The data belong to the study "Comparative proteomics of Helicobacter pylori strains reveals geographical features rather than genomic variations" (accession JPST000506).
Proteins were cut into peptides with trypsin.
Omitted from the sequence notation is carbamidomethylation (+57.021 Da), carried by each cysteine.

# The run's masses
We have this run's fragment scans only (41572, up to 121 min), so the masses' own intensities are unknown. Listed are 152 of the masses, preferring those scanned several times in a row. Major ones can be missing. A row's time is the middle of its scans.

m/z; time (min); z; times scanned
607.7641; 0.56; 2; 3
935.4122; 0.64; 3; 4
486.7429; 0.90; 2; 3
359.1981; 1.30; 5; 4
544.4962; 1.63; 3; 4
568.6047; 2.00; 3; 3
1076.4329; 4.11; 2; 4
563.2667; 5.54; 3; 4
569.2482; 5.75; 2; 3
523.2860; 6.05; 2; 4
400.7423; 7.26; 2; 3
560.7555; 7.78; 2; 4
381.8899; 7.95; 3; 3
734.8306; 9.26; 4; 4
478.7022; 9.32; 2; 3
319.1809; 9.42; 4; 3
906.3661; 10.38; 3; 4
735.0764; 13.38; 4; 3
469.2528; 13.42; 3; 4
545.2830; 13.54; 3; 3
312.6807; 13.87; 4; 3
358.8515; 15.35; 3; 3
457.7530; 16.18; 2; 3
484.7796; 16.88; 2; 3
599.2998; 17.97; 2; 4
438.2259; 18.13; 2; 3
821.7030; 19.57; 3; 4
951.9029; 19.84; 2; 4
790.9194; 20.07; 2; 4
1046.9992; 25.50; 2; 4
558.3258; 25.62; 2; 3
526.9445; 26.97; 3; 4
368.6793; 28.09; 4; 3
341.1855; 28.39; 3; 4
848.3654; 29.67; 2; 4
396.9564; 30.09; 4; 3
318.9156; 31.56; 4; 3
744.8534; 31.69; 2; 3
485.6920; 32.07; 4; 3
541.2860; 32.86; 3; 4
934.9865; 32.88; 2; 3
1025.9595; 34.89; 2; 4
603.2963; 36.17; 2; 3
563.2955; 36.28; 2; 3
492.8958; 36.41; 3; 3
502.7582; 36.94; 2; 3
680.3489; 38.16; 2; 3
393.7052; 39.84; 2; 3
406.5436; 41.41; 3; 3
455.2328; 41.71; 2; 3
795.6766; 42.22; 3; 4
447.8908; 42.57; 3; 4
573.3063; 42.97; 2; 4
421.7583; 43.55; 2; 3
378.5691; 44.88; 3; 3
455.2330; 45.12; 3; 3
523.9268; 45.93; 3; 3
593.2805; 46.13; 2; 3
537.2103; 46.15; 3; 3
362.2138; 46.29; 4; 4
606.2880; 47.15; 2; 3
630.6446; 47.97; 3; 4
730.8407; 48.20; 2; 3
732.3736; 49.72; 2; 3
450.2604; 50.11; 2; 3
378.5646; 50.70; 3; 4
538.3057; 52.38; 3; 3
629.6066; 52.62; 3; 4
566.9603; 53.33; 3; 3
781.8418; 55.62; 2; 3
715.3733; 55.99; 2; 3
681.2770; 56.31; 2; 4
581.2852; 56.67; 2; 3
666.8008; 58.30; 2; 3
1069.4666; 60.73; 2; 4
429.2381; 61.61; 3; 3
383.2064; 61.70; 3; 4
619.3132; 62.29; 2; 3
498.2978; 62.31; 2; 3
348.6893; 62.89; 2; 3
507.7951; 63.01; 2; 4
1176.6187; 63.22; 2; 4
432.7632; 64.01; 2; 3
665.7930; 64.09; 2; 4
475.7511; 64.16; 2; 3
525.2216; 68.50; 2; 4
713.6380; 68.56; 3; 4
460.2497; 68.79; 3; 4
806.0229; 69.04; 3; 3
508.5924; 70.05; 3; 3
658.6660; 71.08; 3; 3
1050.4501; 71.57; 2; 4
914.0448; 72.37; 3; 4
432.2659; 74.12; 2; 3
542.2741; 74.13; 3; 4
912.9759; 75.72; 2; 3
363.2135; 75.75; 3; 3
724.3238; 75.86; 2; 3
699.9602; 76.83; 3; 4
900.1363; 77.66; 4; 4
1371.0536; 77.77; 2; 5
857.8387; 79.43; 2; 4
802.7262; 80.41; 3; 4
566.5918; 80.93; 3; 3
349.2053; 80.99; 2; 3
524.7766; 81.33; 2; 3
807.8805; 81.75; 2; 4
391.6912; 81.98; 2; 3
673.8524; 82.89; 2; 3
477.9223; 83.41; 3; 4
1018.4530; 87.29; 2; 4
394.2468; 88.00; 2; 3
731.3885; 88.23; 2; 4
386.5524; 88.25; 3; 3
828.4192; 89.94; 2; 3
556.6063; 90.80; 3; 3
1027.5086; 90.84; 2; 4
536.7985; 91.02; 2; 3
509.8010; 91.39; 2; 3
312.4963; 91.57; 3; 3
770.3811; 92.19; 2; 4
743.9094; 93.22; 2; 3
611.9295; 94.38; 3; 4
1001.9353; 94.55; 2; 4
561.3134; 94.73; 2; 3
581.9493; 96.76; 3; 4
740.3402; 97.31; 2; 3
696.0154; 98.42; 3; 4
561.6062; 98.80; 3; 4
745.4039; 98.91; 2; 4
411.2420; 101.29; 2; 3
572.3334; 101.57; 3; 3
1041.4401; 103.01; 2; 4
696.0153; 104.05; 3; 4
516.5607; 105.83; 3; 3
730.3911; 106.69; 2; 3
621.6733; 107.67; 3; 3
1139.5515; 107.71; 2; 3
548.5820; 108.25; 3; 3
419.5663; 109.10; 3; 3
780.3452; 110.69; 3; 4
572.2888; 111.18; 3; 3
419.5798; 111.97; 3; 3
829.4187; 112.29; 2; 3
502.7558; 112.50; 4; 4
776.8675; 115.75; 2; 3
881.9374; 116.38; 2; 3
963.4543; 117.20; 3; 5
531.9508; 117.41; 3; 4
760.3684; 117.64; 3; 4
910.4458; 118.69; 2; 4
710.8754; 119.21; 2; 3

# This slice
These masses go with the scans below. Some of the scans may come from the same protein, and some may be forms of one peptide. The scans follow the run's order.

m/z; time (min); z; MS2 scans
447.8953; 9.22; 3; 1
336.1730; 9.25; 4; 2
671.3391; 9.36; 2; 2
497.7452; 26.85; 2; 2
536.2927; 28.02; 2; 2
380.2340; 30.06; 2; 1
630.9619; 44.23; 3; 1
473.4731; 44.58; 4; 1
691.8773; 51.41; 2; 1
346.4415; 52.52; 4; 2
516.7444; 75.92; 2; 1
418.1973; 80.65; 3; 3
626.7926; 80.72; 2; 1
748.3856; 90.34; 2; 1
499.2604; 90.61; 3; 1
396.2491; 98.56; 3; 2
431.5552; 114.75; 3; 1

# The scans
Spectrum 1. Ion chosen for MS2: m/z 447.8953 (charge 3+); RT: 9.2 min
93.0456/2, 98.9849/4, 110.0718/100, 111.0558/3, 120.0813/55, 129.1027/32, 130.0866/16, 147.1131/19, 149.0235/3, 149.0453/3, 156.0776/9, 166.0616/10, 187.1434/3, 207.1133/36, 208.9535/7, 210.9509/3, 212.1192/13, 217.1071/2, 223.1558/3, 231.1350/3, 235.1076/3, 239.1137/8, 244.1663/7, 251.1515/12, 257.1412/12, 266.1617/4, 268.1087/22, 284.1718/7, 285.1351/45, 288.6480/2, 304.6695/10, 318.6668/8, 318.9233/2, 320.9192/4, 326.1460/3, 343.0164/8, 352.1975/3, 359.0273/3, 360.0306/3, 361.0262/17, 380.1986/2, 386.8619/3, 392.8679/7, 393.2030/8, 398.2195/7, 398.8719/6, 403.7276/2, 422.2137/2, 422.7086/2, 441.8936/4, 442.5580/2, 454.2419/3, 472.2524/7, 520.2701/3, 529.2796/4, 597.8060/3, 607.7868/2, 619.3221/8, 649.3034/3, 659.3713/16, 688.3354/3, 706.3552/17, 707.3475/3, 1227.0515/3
Fragment matches: 110.07 [immonium H], 120.08 [immonium F], 285.14 [b2], 207.11 [internal-SF-28], 129.10 [y1-18], 147.11 [y1], 706.36 [y6], 130.09 [y1-17], 251.15 [internal-HL], 257.14 [a2], 239.11 [internal-TH], 619.32 [y5], 318.67 [b5(2+)], 398.22 [b3], 284.17 [y2], 472.25 [y4], 398.87 [y10(3+)], 266.16 [y2-18], 529.28 [y9(2+)], 441.89 [parent-18(3+)], 454.24 [y4-18], 223.16 [internal-HL-28], 352.20 [internal-HLT], 235.11 [internal-SF], 520.27 [y9-18(2+)], 597.81 [y10(2+)], 326.15 [internal-THS], 422.21 [y7(2+)]
Sequences that fit:
- FHLTHSFSTHK: 99%
From: Uncharacterized protein HP_0396 (HP_0396, O25157) (or a close relative)

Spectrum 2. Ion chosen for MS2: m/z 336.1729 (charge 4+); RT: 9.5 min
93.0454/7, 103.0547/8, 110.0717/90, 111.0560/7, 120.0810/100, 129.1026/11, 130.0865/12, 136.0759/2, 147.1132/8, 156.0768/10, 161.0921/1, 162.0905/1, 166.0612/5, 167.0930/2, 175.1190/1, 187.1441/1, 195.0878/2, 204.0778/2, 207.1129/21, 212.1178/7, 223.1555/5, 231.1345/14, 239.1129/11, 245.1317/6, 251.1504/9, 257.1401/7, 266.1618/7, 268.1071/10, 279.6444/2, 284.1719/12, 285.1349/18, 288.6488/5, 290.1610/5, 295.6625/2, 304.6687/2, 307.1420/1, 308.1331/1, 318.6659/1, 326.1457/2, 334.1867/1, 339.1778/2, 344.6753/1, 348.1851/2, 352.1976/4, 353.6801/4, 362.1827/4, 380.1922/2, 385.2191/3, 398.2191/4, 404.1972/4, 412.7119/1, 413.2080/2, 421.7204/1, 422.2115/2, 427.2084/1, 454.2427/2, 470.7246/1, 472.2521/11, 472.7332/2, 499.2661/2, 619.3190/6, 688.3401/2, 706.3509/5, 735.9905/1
Same neutral mass as scan 1, in a different charge state and at about the same time. Recurring here: that scan's b3, b5(2+), y1, y2, y4, y5, y6 and y7(2+).
Fragment matches: 120.08 [immonium F], 110.07 [immonium H], 207.11 [y5(3+)], 285.13 [b2], 130.09 [y1-17], 284.17 [y2], 239.11 [internal-TH], 472.25 [y4], 129.10 [y1-18], 251.15 [internal-HL], 147.11 [y1], 257.14 [a2], 266.16 [y2-18], 619.32 [y5], 223.16 [internal-HL-28], 706.35 [y6], 353.68 [y6(2+)], 398.22 [b3], 352.20 [internal-HLT], 362.18 [b6(2+)], 385.22 [y3], 499.27 [b4], 454.24 [y4-18], 326.15 [internal-THS], 472.73 [y8(2+)], 422.21 [y7(2+)], 413.21 [y7-18(2+)], 688.34 [y6-18], 308.13 [internal-THS-18], 344.68 [y6-18(2+)], 334.19 [internal-HLT-18], 318.67 [b5(2+)]
Sequences that fit:
- FHLTHSFSTHK: 99%
From: Uncharacterized protein HP_0396 (HP_0396, O25157) (or a close relative)

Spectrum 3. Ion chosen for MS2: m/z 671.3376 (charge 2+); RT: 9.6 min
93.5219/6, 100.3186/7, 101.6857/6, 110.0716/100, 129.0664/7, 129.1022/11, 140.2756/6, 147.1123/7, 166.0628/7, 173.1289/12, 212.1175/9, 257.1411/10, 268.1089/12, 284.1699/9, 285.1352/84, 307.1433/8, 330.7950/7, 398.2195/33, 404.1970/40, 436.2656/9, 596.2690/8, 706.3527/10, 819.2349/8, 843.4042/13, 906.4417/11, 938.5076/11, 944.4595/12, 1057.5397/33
The same neutral mass as scan 2, in a different charge state and at about the same time. Recurring here: that scan's b2, b3, y1, y2 and y6.
Fragment matches: 110.07 [immonium H], 285.14 [b2], 398.22 [b3], 1057.54 [y9], 843.40 [y7], 944.46 [y8], 129.10 [y1-18], 706.35 [y6], 257.14 [a2], 284.17 [y2], 147.11 [y1]
Sequences that fit:
- FHLTHSFSTHK: 99%
From: Uncharacterized protein HP_0396 (HP_0396, O25157) (or a close relative)

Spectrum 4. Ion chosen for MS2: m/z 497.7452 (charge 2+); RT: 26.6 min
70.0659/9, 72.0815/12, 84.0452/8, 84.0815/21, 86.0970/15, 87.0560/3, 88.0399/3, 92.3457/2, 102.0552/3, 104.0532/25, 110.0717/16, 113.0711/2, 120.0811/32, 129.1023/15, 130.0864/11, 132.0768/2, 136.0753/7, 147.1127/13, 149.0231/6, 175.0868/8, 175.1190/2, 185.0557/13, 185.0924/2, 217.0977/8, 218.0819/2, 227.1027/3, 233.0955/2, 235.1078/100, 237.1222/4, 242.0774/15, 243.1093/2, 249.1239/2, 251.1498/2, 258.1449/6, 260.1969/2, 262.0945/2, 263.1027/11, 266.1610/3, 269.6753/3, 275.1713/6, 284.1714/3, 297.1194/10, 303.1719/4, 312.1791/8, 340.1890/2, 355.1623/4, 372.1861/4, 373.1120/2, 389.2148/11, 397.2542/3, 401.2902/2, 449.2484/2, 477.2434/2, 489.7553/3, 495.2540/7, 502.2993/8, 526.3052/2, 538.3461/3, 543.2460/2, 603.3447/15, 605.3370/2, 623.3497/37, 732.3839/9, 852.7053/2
Fragment matches: 235.11 [a2], 120.08 [immonium F], 84.08 [immonium K-17], 603.34 [y5], 129.10 [y1-18], 86.10 [immonium L/I], 147.11 [y1], 263.10 [b2], 389.21 [y3], 130.09 [y1-17], 732.38 [y6], 84.05 [immonium E-18], 502.30 [y4], 258.14 [y2-17], 275.17 [y2], 372.19 [y3-17], 88.04 [a1], 87.06 [immonium N], 102.06 [immonium E], 243.11 [internal-NQ]
Sequences that fit:
- DFETLNQK: 99%
From: Uncharacterized protein HP_0396 (HP_0396, O25157) (or a close relative)

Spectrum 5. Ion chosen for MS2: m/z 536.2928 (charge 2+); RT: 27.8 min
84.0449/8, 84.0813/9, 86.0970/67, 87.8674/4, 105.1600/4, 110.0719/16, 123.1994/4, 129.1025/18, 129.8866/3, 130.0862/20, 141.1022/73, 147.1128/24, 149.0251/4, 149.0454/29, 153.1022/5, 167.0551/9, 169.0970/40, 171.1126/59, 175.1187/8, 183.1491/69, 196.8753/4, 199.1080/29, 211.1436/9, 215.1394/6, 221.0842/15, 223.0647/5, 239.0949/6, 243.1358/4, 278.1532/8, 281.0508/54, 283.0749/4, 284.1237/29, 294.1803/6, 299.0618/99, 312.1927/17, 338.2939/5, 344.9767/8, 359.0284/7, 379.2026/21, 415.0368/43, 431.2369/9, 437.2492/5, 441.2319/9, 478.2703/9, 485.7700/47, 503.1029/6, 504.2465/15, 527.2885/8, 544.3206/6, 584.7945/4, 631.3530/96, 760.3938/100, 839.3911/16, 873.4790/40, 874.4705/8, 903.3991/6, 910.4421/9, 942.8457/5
Fragment matches: 760.39 [y6], 631.35 [y5], 183.15 [internal-PI-28], 86.10 [immonium L/I], 171.11 [a2], 485.77 [y8(2+)], 873.48 [y7], 199.11 [b2], 312.19 [b3], 441.23 [b4], 431.24 [y3], 211.14 [internal-PI], 175.12 [y1], 527.29 [parent-18(2+)], 84.04 [immonium E-18], 215.14 [internal-IE-28], 294.18 [b3-18], 544.32 [y4], 243.14 [internal-IE]
Sequences that fit:
- TPIESLQQR: 99%
From: Uncharacterized protein HP_0396 (HP_0396, O25157)

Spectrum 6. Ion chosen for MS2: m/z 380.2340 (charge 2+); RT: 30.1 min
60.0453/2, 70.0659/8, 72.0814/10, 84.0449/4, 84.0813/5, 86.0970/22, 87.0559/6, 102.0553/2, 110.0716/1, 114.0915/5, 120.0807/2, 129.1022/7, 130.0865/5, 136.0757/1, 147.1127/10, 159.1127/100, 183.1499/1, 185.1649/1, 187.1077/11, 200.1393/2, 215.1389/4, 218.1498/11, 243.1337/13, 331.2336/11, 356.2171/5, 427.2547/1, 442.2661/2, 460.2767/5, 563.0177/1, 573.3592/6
Fragment matches: 159.11 [a2], 86.10 [immonium L/I], 243.13 [internal-IE], 331.23 [y3], 218.15 [y2], 187.11 [b2], 72.08 [immonium V], 147.11 [y1], 129.10 [y1-18], 573.36 [y5], 460.28 [y4], 356.22 [internal-IEL], 130.09 [y1-17], 84.08 [immonium K-17], 215.14 [internal-IE-28], 84.04 [immonium E-18], 60.05 [a1], 442.27 [y4-18], 102.06 [immonium E], 200.14 [y2-18], 427.25 [internal-IELA]
Sequences that fit:
- SVIELAK: 90%
From: Uncharacterized protein HP_0396 (HP_0396, O25157) (or a close relative)

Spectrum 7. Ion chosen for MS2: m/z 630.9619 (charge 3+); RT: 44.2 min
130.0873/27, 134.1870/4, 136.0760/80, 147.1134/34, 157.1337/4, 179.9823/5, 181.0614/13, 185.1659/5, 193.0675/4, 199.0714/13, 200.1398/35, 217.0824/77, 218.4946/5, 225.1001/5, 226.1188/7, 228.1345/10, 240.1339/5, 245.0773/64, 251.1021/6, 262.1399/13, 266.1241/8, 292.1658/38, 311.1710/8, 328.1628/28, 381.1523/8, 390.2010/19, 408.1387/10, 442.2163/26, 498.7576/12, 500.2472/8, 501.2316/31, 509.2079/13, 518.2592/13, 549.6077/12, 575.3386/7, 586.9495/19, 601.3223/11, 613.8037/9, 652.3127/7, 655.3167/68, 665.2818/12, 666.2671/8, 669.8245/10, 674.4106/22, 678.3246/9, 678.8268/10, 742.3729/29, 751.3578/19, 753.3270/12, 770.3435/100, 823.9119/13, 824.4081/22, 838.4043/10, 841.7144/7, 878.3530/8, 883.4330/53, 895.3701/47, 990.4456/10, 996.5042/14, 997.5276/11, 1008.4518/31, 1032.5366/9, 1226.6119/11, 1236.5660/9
Fragment matches: 770.34 [y6], 136.08 [immonium Y], 217.08 [a2], 655.32 [y5], 245.08 [b2], 883.43 [y7], 895.37 [b7], 292.17 [internal-YK], 147.11 [y1], 1008.45 [b8], 501.23 [y4-17], 742.37 [y12(2+)], 328.16 [y5(2+)], 130.09 [y1-17], 442.22 [y7(2+)], 824.41 [y13(2+)+i], 751.36 [b12(2+)], 390.20 [y3], 996.50 [y8], 823.91 [y13(2+)], 262.14 [y2], 518.26 [y4], 509.21 [internal-DHQQ], 549.61 [y13(3+)], 753.33 [y6-17], 498.76 [y8(2+)], 665.28 [b5], 1226.61 [y10], 669.82 [y11-17(2+)], 678.83 [y11(2+)+i], 990.45 [b8-18], 408.14 [b3], 613.80 [y10(2+)], 1236.57 [b10], 678.32 [y11(2+)], 381.15 [internal-DHQ], 878.35 [b7-17], 500.25 [y4-18], 266.12 [internal-HQ]
Sequences that fit:
- DEYKETELIDHQQDK: 99%
From: TIGR00366 family protein (HG562_03465, A0AAE7TSG7)

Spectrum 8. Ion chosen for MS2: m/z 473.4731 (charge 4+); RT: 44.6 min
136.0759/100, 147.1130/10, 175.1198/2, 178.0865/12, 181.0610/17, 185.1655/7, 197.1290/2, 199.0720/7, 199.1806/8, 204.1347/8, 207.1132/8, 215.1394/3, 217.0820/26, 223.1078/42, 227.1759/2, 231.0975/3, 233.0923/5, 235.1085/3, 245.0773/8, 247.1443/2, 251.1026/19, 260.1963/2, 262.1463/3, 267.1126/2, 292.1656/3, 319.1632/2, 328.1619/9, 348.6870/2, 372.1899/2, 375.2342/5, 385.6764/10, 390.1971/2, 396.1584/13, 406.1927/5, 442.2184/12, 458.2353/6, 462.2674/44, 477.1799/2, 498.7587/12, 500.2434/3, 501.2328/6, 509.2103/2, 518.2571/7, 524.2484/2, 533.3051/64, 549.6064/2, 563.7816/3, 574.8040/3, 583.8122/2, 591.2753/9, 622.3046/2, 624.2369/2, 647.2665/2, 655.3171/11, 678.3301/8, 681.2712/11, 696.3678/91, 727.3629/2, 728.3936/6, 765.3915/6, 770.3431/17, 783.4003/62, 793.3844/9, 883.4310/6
Same neutral mass as scan 7, at another charge and at about the same time. Recurring here: scan 7's y5, y5(2+), y6, y7, y7(2+), y8(2+), y11(2+) and y13(3+).
Fragment matches: 136.08 [immonium Y], 217.08 [a2], 770.34 [y6], 442.22 [y7(2+)], 498.76 [y8(2+)], 655.32 [y5], 385.68 [y6(2+)], 147.11 [y1], 328.16 [y5(2+)], 678.33 [y11(2+)], 245.08 [b2], 518.26 [y4], 883.43 [y7], 501.23 [b12(3+)], 500.24 [y4-18], 549.61 [y13(3+)], 509.21 [internal-DHQQ], 390.20 [y3], 372.19 [y3-18], 647.27 [b5-18]
Sequences that fit:
- DEYKETELIDHQQDK: 99%
From: TIGR00366 family protein (HG562_03465, A0AAE7TSG7)
Looks chimeric with: YSYASLSR (2+, m/z 473.74): 175.12 [y1], 251.10 [b2], 375.23 [y3], 462.27 [y4], 533.31 [y5], 696.37 [y6], 783.40 [y7]

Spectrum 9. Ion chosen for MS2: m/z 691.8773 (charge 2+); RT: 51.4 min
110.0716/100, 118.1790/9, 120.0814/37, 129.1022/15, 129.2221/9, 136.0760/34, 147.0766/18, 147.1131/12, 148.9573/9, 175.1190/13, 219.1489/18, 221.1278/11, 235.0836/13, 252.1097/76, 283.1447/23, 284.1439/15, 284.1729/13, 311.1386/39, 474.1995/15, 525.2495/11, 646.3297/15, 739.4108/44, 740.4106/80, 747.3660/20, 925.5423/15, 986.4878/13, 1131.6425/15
Fragment matches: 110.07 [immonium H], 252.11 [b2], 1131.64 [y9], 129.10 [y1-18], 986.49 [b8], 284.17 [y2], 235.08 [b2-17], 147.11 [y1]
Sequences that fit:
- NHLGLHWQIHK: 90%
From: Uncharacterized protein HP_0396 (HP_0396, O25157) (or a close relative)

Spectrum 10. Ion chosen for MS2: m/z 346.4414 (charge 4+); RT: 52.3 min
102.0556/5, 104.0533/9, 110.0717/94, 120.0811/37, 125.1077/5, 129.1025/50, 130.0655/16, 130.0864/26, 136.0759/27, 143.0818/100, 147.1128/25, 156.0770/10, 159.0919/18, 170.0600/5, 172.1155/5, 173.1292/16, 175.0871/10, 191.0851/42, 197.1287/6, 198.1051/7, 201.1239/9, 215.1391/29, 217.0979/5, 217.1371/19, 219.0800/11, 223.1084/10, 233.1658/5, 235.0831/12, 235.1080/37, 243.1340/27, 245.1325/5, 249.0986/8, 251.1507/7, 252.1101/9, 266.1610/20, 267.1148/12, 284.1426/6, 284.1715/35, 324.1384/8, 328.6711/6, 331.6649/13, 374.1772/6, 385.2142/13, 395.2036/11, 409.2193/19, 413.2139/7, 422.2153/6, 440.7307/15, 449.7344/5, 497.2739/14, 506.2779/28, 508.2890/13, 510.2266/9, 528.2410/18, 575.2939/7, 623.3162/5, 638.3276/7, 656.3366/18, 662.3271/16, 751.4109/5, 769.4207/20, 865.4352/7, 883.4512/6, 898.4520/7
Same neutral mass as scan 9, in a different charge state. The peaks in common include scan 9's b2, y1 and y2.
Fragment matches: 110.07 [immonium H], 129.10 [y1-18], 284.17 [y2], 130.09 [y1-17], 147.11 [y1], 266.16 [y2-18], 159.09 [immonium W], 508.29 [y4-17], 235.08 [b2-17], 252.11 [b2], 422.22 [b4]
Sequences that fit:
- NHLGLHWQIHK: 90%
From: Uncharacterized protein HP_0396 (HP_0396, O25157) (or a close relative)

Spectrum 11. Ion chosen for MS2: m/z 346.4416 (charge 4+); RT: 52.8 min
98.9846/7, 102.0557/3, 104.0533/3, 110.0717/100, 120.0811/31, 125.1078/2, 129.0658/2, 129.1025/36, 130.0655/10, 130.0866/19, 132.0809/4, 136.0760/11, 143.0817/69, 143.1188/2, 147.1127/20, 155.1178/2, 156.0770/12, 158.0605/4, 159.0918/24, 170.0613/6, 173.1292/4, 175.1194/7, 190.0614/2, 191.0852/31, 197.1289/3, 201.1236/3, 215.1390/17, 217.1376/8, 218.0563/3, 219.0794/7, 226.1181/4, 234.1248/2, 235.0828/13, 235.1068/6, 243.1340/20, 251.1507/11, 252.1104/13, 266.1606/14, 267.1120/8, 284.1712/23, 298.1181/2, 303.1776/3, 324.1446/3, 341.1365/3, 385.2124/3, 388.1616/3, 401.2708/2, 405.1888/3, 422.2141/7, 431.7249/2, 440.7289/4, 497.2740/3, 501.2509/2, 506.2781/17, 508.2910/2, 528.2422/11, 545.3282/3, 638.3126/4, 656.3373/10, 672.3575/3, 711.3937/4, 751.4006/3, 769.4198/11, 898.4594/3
Same precursor as scan 10. The peaks in common include scan 10's b2, b4, y1 and y2.
Fragment matches: 110.07 [immonium H], 129.10 [y1-18], 159.09 [immonium W], 284.17 [y2], 147.11 [y1], 130.09 [y1-17], 266.16 [y2-18], 235.08 [b2-17], 252.11 [b2], 422.21 [b4], 711.39 [y5], 405.19 [b4-17], 672.36 [b6], 508.29 [y4-17]
Sequences that fit:
- NHLGLHWQIHK: 99%
From: Uncharacterized protein HP_0396 (HP_0396, O25157) (or a close relative)

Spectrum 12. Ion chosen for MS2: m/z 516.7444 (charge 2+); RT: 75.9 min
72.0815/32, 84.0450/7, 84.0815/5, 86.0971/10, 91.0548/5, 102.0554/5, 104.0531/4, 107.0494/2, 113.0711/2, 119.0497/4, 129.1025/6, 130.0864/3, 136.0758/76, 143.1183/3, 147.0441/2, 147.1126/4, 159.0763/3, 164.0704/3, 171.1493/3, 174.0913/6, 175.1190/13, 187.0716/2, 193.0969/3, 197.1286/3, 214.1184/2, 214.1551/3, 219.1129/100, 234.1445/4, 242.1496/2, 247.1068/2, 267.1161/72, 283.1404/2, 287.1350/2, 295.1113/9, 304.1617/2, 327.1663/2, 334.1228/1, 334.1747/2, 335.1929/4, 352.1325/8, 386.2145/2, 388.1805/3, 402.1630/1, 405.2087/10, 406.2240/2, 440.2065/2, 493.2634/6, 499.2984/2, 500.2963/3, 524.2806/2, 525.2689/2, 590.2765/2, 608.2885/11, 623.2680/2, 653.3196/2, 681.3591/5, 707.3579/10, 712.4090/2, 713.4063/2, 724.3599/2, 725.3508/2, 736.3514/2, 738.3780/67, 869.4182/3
Fragment matches: 136.08 [immonium Y], 267.12 [a2], 738.38 [y6], 175.12 [y1], 86.10 [immonium L/I], 405.21 [y3], 295.11 [b2], 352.13 [b3], 84.05 [immonium E-18], 681.36 [y5], 102.06 [immonium E], 104.05 [immonium M], 869.42 [y7], 388.18 [y3-17], 287.14 [y2-17], 304.16 [y2], 334.17 [internal-GYL], 334.12 [b3-18]
Sequences that fit:
- YMGYLTER: 99%
From: Uncharacterized protein HP_0396 (HP_0396, O25157) (or a close relative)

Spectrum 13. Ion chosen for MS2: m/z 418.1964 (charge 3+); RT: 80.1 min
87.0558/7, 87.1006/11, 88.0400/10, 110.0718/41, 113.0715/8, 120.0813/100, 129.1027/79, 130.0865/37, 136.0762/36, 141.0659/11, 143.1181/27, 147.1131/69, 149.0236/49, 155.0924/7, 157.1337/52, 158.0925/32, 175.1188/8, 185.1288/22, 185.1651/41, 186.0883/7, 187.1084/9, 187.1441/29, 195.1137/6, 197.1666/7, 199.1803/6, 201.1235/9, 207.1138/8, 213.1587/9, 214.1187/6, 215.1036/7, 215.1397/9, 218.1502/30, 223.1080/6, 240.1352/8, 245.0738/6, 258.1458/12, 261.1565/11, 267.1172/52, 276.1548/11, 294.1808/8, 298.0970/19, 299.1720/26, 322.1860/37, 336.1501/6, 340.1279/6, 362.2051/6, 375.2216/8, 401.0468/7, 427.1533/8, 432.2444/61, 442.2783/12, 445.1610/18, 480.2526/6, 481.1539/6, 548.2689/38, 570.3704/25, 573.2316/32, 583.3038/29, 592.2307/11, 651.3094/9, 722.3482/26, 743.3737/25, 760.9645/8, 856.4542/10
Fragment matches: 120.08 [immonium F], 129.10 [y1-18], 147.11 [y1], 110.07 [immonium H], 548.27 [y5], 130.09 [y1-17], 298.10 [b2], 445.16 [b3], 592.23 [b4], 261.16 [y2], 88.04 [immonium D], 427.15 [b3-18], 87.06 [immonium N], 362.21 [y3]
Sequences that fit:
- HCFFIDATNK: 99%
From: Uncharacterized protein HP_0396 (HP_0396, O25157) (or a close relative)

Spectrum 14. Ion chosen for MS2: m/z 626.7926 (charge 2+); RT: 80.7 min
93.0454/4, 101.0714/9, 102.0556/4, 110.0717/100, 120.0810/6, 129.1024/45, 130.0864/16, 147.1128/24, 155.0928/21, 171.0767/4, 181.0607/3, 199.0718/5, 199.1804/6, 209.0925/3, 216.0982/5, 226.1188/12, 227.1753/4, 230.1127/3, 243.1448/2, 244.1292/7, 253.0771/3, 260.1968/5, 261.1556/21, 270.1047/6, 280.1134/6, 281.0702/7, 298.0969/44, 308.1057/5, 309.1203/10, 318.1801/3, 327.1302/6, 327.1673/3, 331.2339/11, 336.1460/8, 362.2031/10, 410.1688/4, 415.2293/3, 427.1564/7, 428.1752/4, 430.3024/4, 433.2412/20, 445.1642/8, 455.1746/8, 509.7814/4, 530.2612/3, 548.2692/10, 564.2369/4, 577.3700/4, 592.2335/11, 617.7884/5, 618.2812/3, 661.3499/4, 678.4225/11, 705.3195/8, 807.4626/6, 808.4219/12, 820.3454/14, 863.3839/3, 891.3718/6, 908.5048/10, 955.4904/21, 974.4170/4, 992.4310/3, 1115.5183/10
Same neutral mass as scan 13, in a different charge state. Shared peaks include that scan's b2, b3, b4, y1, y2, y3 and y5.
Fragment matches: 110.07 [immonium H], 129.10 [y1-18], 298.10 [b2], 147.11 [y1], 261.16 [y2], 955.49 [y8], 433.24 [y4], 130.09 [y1-17], 820.35 [b6], 808.42 [y7], 592.23 [b4], 548.27 [y5], 362.20 [y3], 1115.52 [y9], 445.16 [b3], 705.32 [b5], 455.17 [internal-CFF], 427.16 [b3-18], 244.13 [y2-17], 270.10 [a2], 120.08 [immonium F], 280.11 [internal-CF-28], 308.11 [internal-CF], 617.79 [parent-18(2+)], 216.10 [internal-TN], 661.35 [y6], 564.24 [a4], 974.42 [b8-18], 415.23 [y4-18], 992.43 [b8], 530.26 [y5-18], 618.28 [parent-17(2+)], 243.14 [y2-18]
Sequences that fit:
- HCFFIDATNK: 99%
From: Uncharacterized protein HP_0396 (HP_0396, O25157) (or a close relative)
Looks chimeric with: ESQTETFVAIK (2+, m/z 626.82): 260.20 [y2], 331.23 [y3], 430.30 [y4], 577.37 [y5], 678.42 [y6], 807.46 [y7], 908.50 [y8]

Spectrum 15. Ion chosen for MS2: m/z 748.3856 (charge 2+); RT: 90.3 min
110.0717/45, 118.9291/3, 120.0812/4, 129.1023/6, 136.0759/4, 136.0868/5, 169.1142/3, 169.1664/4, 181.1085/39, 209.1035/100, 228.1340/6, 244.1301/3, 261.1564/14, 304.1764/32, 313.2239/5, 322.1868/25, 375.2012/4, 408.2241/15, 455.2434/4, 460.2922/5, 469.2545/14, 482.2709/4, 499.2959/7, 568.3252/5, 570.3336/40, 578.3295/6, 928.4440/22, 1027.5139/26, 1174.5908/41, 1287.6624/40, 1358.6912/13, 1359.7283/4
Fragment matches: 209.10 [b2], 110.07 [immonium H], 1174.59 [y10], 570.33 [y5], 1287.66 [y11], 181.11 [a2], 304.18 [b3-18], 1027.51 [y9], 322.19 [b3], 928.44 [y8], 469.25 [b4], 1358.69 [y12], 499.30 [y4], 228.13 [internal-NL], 568.33 [b5], 482.27 [y4-17], 120.08 [immonium F]
Sequences that fit:
- HAIFVNEDAPNLR: 99%
From: Uncharacterized protein HP_0396 (HP_0396, O25157) (or a close relative)

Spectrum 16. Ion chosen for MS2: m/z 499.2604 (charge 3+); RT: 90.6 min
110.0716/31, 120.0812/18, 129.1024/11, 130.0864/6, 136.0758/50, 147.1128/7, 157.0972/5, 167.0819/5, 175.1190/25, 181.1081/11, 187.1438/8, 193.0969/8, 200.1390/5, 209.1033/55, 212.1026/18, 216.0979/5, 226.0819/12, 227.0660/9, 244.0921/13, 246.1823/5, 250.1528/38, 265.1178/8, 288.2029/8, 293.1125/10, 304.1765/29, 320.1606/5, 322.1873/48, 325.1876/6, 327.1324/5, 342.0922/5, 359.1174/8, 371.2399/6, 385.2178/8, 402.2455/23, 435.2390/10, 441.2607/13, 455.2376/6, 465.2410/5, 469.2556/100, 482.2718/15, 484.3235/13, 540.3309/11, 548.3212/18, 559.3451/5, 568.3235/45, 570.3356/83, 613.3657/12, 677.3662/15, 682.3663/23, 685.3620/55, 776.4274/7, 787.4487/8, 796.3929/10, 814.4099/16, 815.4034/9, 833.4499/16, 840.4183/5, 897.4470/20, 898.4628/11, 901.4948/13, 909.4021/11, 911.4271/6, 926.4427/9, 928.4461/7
The same neutral mass as scan 15, in a different charge state and at about the same time. Shared peaks include that scan's b2, b3, b4, b5, y5 and y8.
Fragment matches: 469.26 [b4], 570.34 [y5], 209.10 [b2], 685.36 [y6], 322.19 [b3], 568.32 [b5], 250.15 [y4(2+)], 110.07 [immonium H], 304.18 [b3-18], 175.12 [y1], 402.25 [y3], 682.37 [b6], 212.10 [internal-PN], 120.08 [immonium F], 814.41 [y7], 482.27 [y4-17], 244.09 [internal-NE], 441.26 [a4], 226.08 [internal-NE-18], 181.11 [a2], 540.33 [a5], 909.40 [b8-17], 796.39 [y7-18], 926.44 [b8], 385.22 [y3-17], 359.12 [internal-NED], 288.20 [y2], 928.45 [y8], 911.43 [y8-17], 325.19 [internal-PNL], 216.10 [internal-NE-28]
Sequences that fit:
- HAIFVNEDAPNLR: 99%
From: Uncharacterized protein HP_0396 (HP_0396, O25157) (or a close relative)
Looks chimeric with: VGYEIIM(+15.99)R (2+, m/z 498.76): 157.10 [b2], 320.16 [b3], 435.24 [y3], 548.32 [y4], 677.37 [y5], 897.45 [y7]

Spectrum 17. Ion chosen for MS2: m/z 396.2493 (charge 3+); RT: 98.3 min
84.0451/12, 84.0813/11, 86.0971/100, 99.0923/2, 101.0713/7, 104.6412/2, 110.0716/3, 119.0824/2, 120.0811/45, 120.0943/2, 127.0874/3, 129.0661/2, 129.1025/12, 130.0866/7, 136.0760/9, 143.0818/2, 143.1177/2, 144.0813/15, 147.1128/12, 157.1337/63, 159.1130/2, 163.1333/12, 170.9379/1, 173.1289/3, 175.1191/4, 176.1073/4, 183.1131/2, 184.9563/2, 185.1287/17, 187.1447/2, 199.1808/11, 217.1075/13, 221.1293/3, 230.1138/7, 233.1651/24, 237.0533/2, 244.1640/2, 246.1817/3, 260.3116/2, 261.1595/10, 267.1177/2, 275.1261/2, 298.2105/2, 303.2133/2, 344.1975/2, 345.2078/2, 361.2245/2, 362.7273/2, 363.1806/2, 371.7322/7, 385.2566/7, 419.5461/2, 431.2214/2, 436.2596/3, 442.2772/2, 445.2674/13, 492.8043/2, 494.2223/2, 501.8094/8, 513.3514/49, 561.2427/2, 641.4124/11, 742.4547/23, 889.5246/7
Fragment matches: 86.10 [immonium L/I], 157.13 [a2], 513.35 [y4], 120.08 [immonium F], 233.17 [internal-LF-28], 742.45 [y6], 185.13 [b2], 445.27 [y7(2+)], 84.05 [immonium Q-17], 147.11 [y1], 129.10 [y1-18], 84.08 [immonium K-17], 641.41 [y5], 261.16 [internal-LF], 501.81 [y8(2+)], 230.11 [internal-TQ], 130.09 [y1-17], 889.52 [y7], 101.07 [immonium Q], 371.73 [y6(2+)], 436.26 [y7-18(2+)], 362.73 [y6-18(2+)], 298.21 [b3], 303.21 [y2], 492.80 [y8-18(2+)]
Sequences that fit:
- ALLFTQPIRK: 99%
From: Uncharacterized protein HP_0396 (HP_0396, O25157) (or a close relative)

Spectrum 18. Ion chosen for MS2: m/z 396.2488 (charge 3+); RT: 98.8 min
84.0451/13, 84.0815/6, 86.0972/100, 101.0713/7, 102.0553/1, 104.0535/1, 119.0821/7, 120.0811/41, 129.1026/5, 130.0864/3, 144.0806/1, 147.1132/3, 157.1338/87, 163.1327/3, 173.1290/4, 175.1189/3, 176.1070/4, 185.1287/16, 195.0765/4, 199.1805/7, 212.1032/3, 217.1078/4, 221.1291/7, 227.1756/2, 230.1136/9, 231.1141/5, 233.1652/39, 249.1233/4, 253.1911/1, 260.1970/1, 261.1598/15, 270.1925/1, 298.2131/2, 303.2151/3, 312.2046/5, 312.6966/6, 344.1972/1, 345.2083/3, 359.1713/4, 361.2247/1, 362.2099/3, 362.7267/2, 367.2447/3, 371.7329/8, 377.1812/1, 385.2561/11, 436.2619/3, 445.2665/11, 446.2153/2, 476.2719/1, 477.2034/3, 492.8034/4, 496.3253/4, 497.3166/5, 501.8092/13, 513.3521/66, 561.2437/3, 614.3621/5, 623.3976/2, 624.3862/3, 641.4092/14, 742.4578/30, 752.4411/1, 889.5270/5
The same precursor as scan 17. Shared peaks include scan 17's y2, y4, y5, y6, y6(2+), y7, y7(2+) and y8(2+).
Fragment matches: 86.10 [immonium L/I], 157.13 [a2], 513.35 [y4], 120.08 [immonium F], 233.17 [internal-LF-28], 742.46 [y6], 185.13 [b2], 261.16 [internal-LF], 641.41 [y5], 501.81 [y8(2+)], 84.05 [immonium Q-17], 445.27 [y7(2+)], 230.11 [internal-TQ], 371.73 [y6(2+)], 101.07 [immonium Q], 221.13 [internal-FT-28], 199.18 [internal-LL-28], 84.08 [immonium K-17], 312.70 [y5-17(2+)], 889.53 [y7], 231.11 [internal-FT-18], 129.10 [y1-18], 492.80 [y8-18(2+)], 359.17 [internal-FTQ-18], 496.33 [y4-17], 249.12 [internal-FT], 147.11 [y1], 436.26 [y7-18(2+)], 212.10 [internal-TQ-18], 624.39 [y5-17], 362.21 [internal-LFT], 130.09 [y1-17], 367.24 [internal-PIR], 303.22 [y2], 227.18 [internal-LL], 298.21 [b3], 362.73 [y6-18(2+)], 344.20 [internal-LFT-18], 377.18 [internal-FTQ], 270.19 [internal-IR]
Sequences that fit:
- ALLFTQPIRK: 99%
From: Uncharacterized protein HP_0396 (HP_0396, O25157) (or a close relative)

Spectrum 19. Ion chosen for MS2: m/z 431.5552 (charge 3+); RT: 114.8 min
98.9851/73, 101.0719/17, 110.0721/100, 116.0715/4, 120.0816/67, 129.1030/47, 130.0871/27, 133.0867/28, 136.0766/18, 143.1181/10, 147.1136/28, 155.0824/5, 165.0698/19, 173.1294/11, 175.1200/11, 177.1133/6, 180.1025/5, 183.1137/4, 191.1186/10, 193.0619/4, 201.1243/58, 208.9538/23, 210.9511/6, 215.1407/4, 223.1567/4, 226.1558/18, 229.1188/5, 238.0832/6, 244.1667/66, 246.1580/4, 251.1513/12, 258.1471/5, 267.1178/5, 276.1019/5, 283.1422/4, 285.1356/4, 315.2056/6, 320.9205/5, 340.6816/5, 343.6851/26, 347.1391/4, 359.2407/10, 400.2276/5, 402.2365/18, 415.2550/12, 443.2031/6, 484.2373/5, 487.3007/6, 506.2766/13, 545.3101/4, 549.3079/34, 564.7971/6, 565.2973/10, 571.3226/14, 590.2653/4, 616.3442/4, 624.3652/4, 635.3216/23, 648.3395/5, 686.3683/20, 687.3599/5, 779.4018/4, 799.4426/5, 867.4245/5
Fragment matches: 110.07 [immonium H], 120.08 [immonium F], 244.17 [y2], 129.10 [y1-18], 549.31 [y5], 147.11 [y1], 130.09 [y1-17], 343.69 [y6(2+)], 686.37 [y6], 402.24 [y4], 226.16 [y2-18], 101.07 [immonium Q], 251.15 [internal-LH], 443.20 [internal-HFSA], 564.80 [y10-17(2+)], 315.21 [y3], 799.44 [y7], 276.10 [b2], 400.23 [y7(2+)], 223.16 [internal-LH-28], 347.14 [b3], 283.14 [b3-64], 590.27 [b5-17], 285.14 [internal-HF]
Sequences that fit:
- M(+15.99)QAFLHFSAPK: 99%
From: a variant or close relative of Uncharacterized protein HP_0396 (HP_0396, O25157)

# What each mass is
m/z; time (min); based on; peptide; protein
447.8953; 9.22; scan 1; FHLTHSFSTHK; HP_0396 (or a close relative)
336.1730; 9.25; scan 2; FHLTHSFSTHK; HP_0396 (or a close relative)
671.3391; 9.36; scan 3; FHLTHSFSTHK; HP_0396 (or a close relative)
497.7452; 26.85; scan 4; DFETLNQK; HP_0396 (or a close relative)
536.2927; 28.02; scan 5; TPIESLQQR; HP_0396
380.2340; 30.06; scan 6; SVIELAK; HP_0396 (or a close relative)
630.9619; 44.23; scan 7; DEYKETELIDHQQDK; TIGR00366 family protein (A0AAE7TSG7)
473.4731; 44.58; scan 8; DEYKETELIDHQQDK; TIGR00366 family protein (A0AAE7TSG7)
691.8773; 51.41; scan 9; NHLGLHWQIHK; HP_0396 (or a close relative)
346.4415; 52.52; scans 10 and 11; NHLGLHWQIHK; HP_0396 (or a close relative)
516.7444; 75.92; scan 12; YMGYLTER; HP_0396 (or a close relative)
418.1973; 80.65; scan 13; HCFFIDATNK; HP_0396 (or a close relative)
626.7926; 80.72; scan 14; HCFFIDATNK; HP_0396 (or a close relative)
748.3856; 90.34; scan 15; HAIFVNEDAPNLR; HP_0396 (or a close relative)
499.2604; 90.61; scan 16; HAIFVNEDAPNLR; HP_0396 (or a close relative)
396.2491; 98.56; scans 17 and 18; ALLFTQPIRK; HP_0396 (or a close relative)
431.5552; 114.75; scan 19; M(+15.99)QAFLHFSAPK; a variant or close relative of HP_0396

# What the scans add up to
- Scans 1, 2, 3, 4, 5, 6, 9, 10, 11, 12, 13, 14, 15, 16, 17, 18 and 19: 10 peptides of Uncharacterized protein HP_0396 (HP_0396, O25157) or of its close relatives.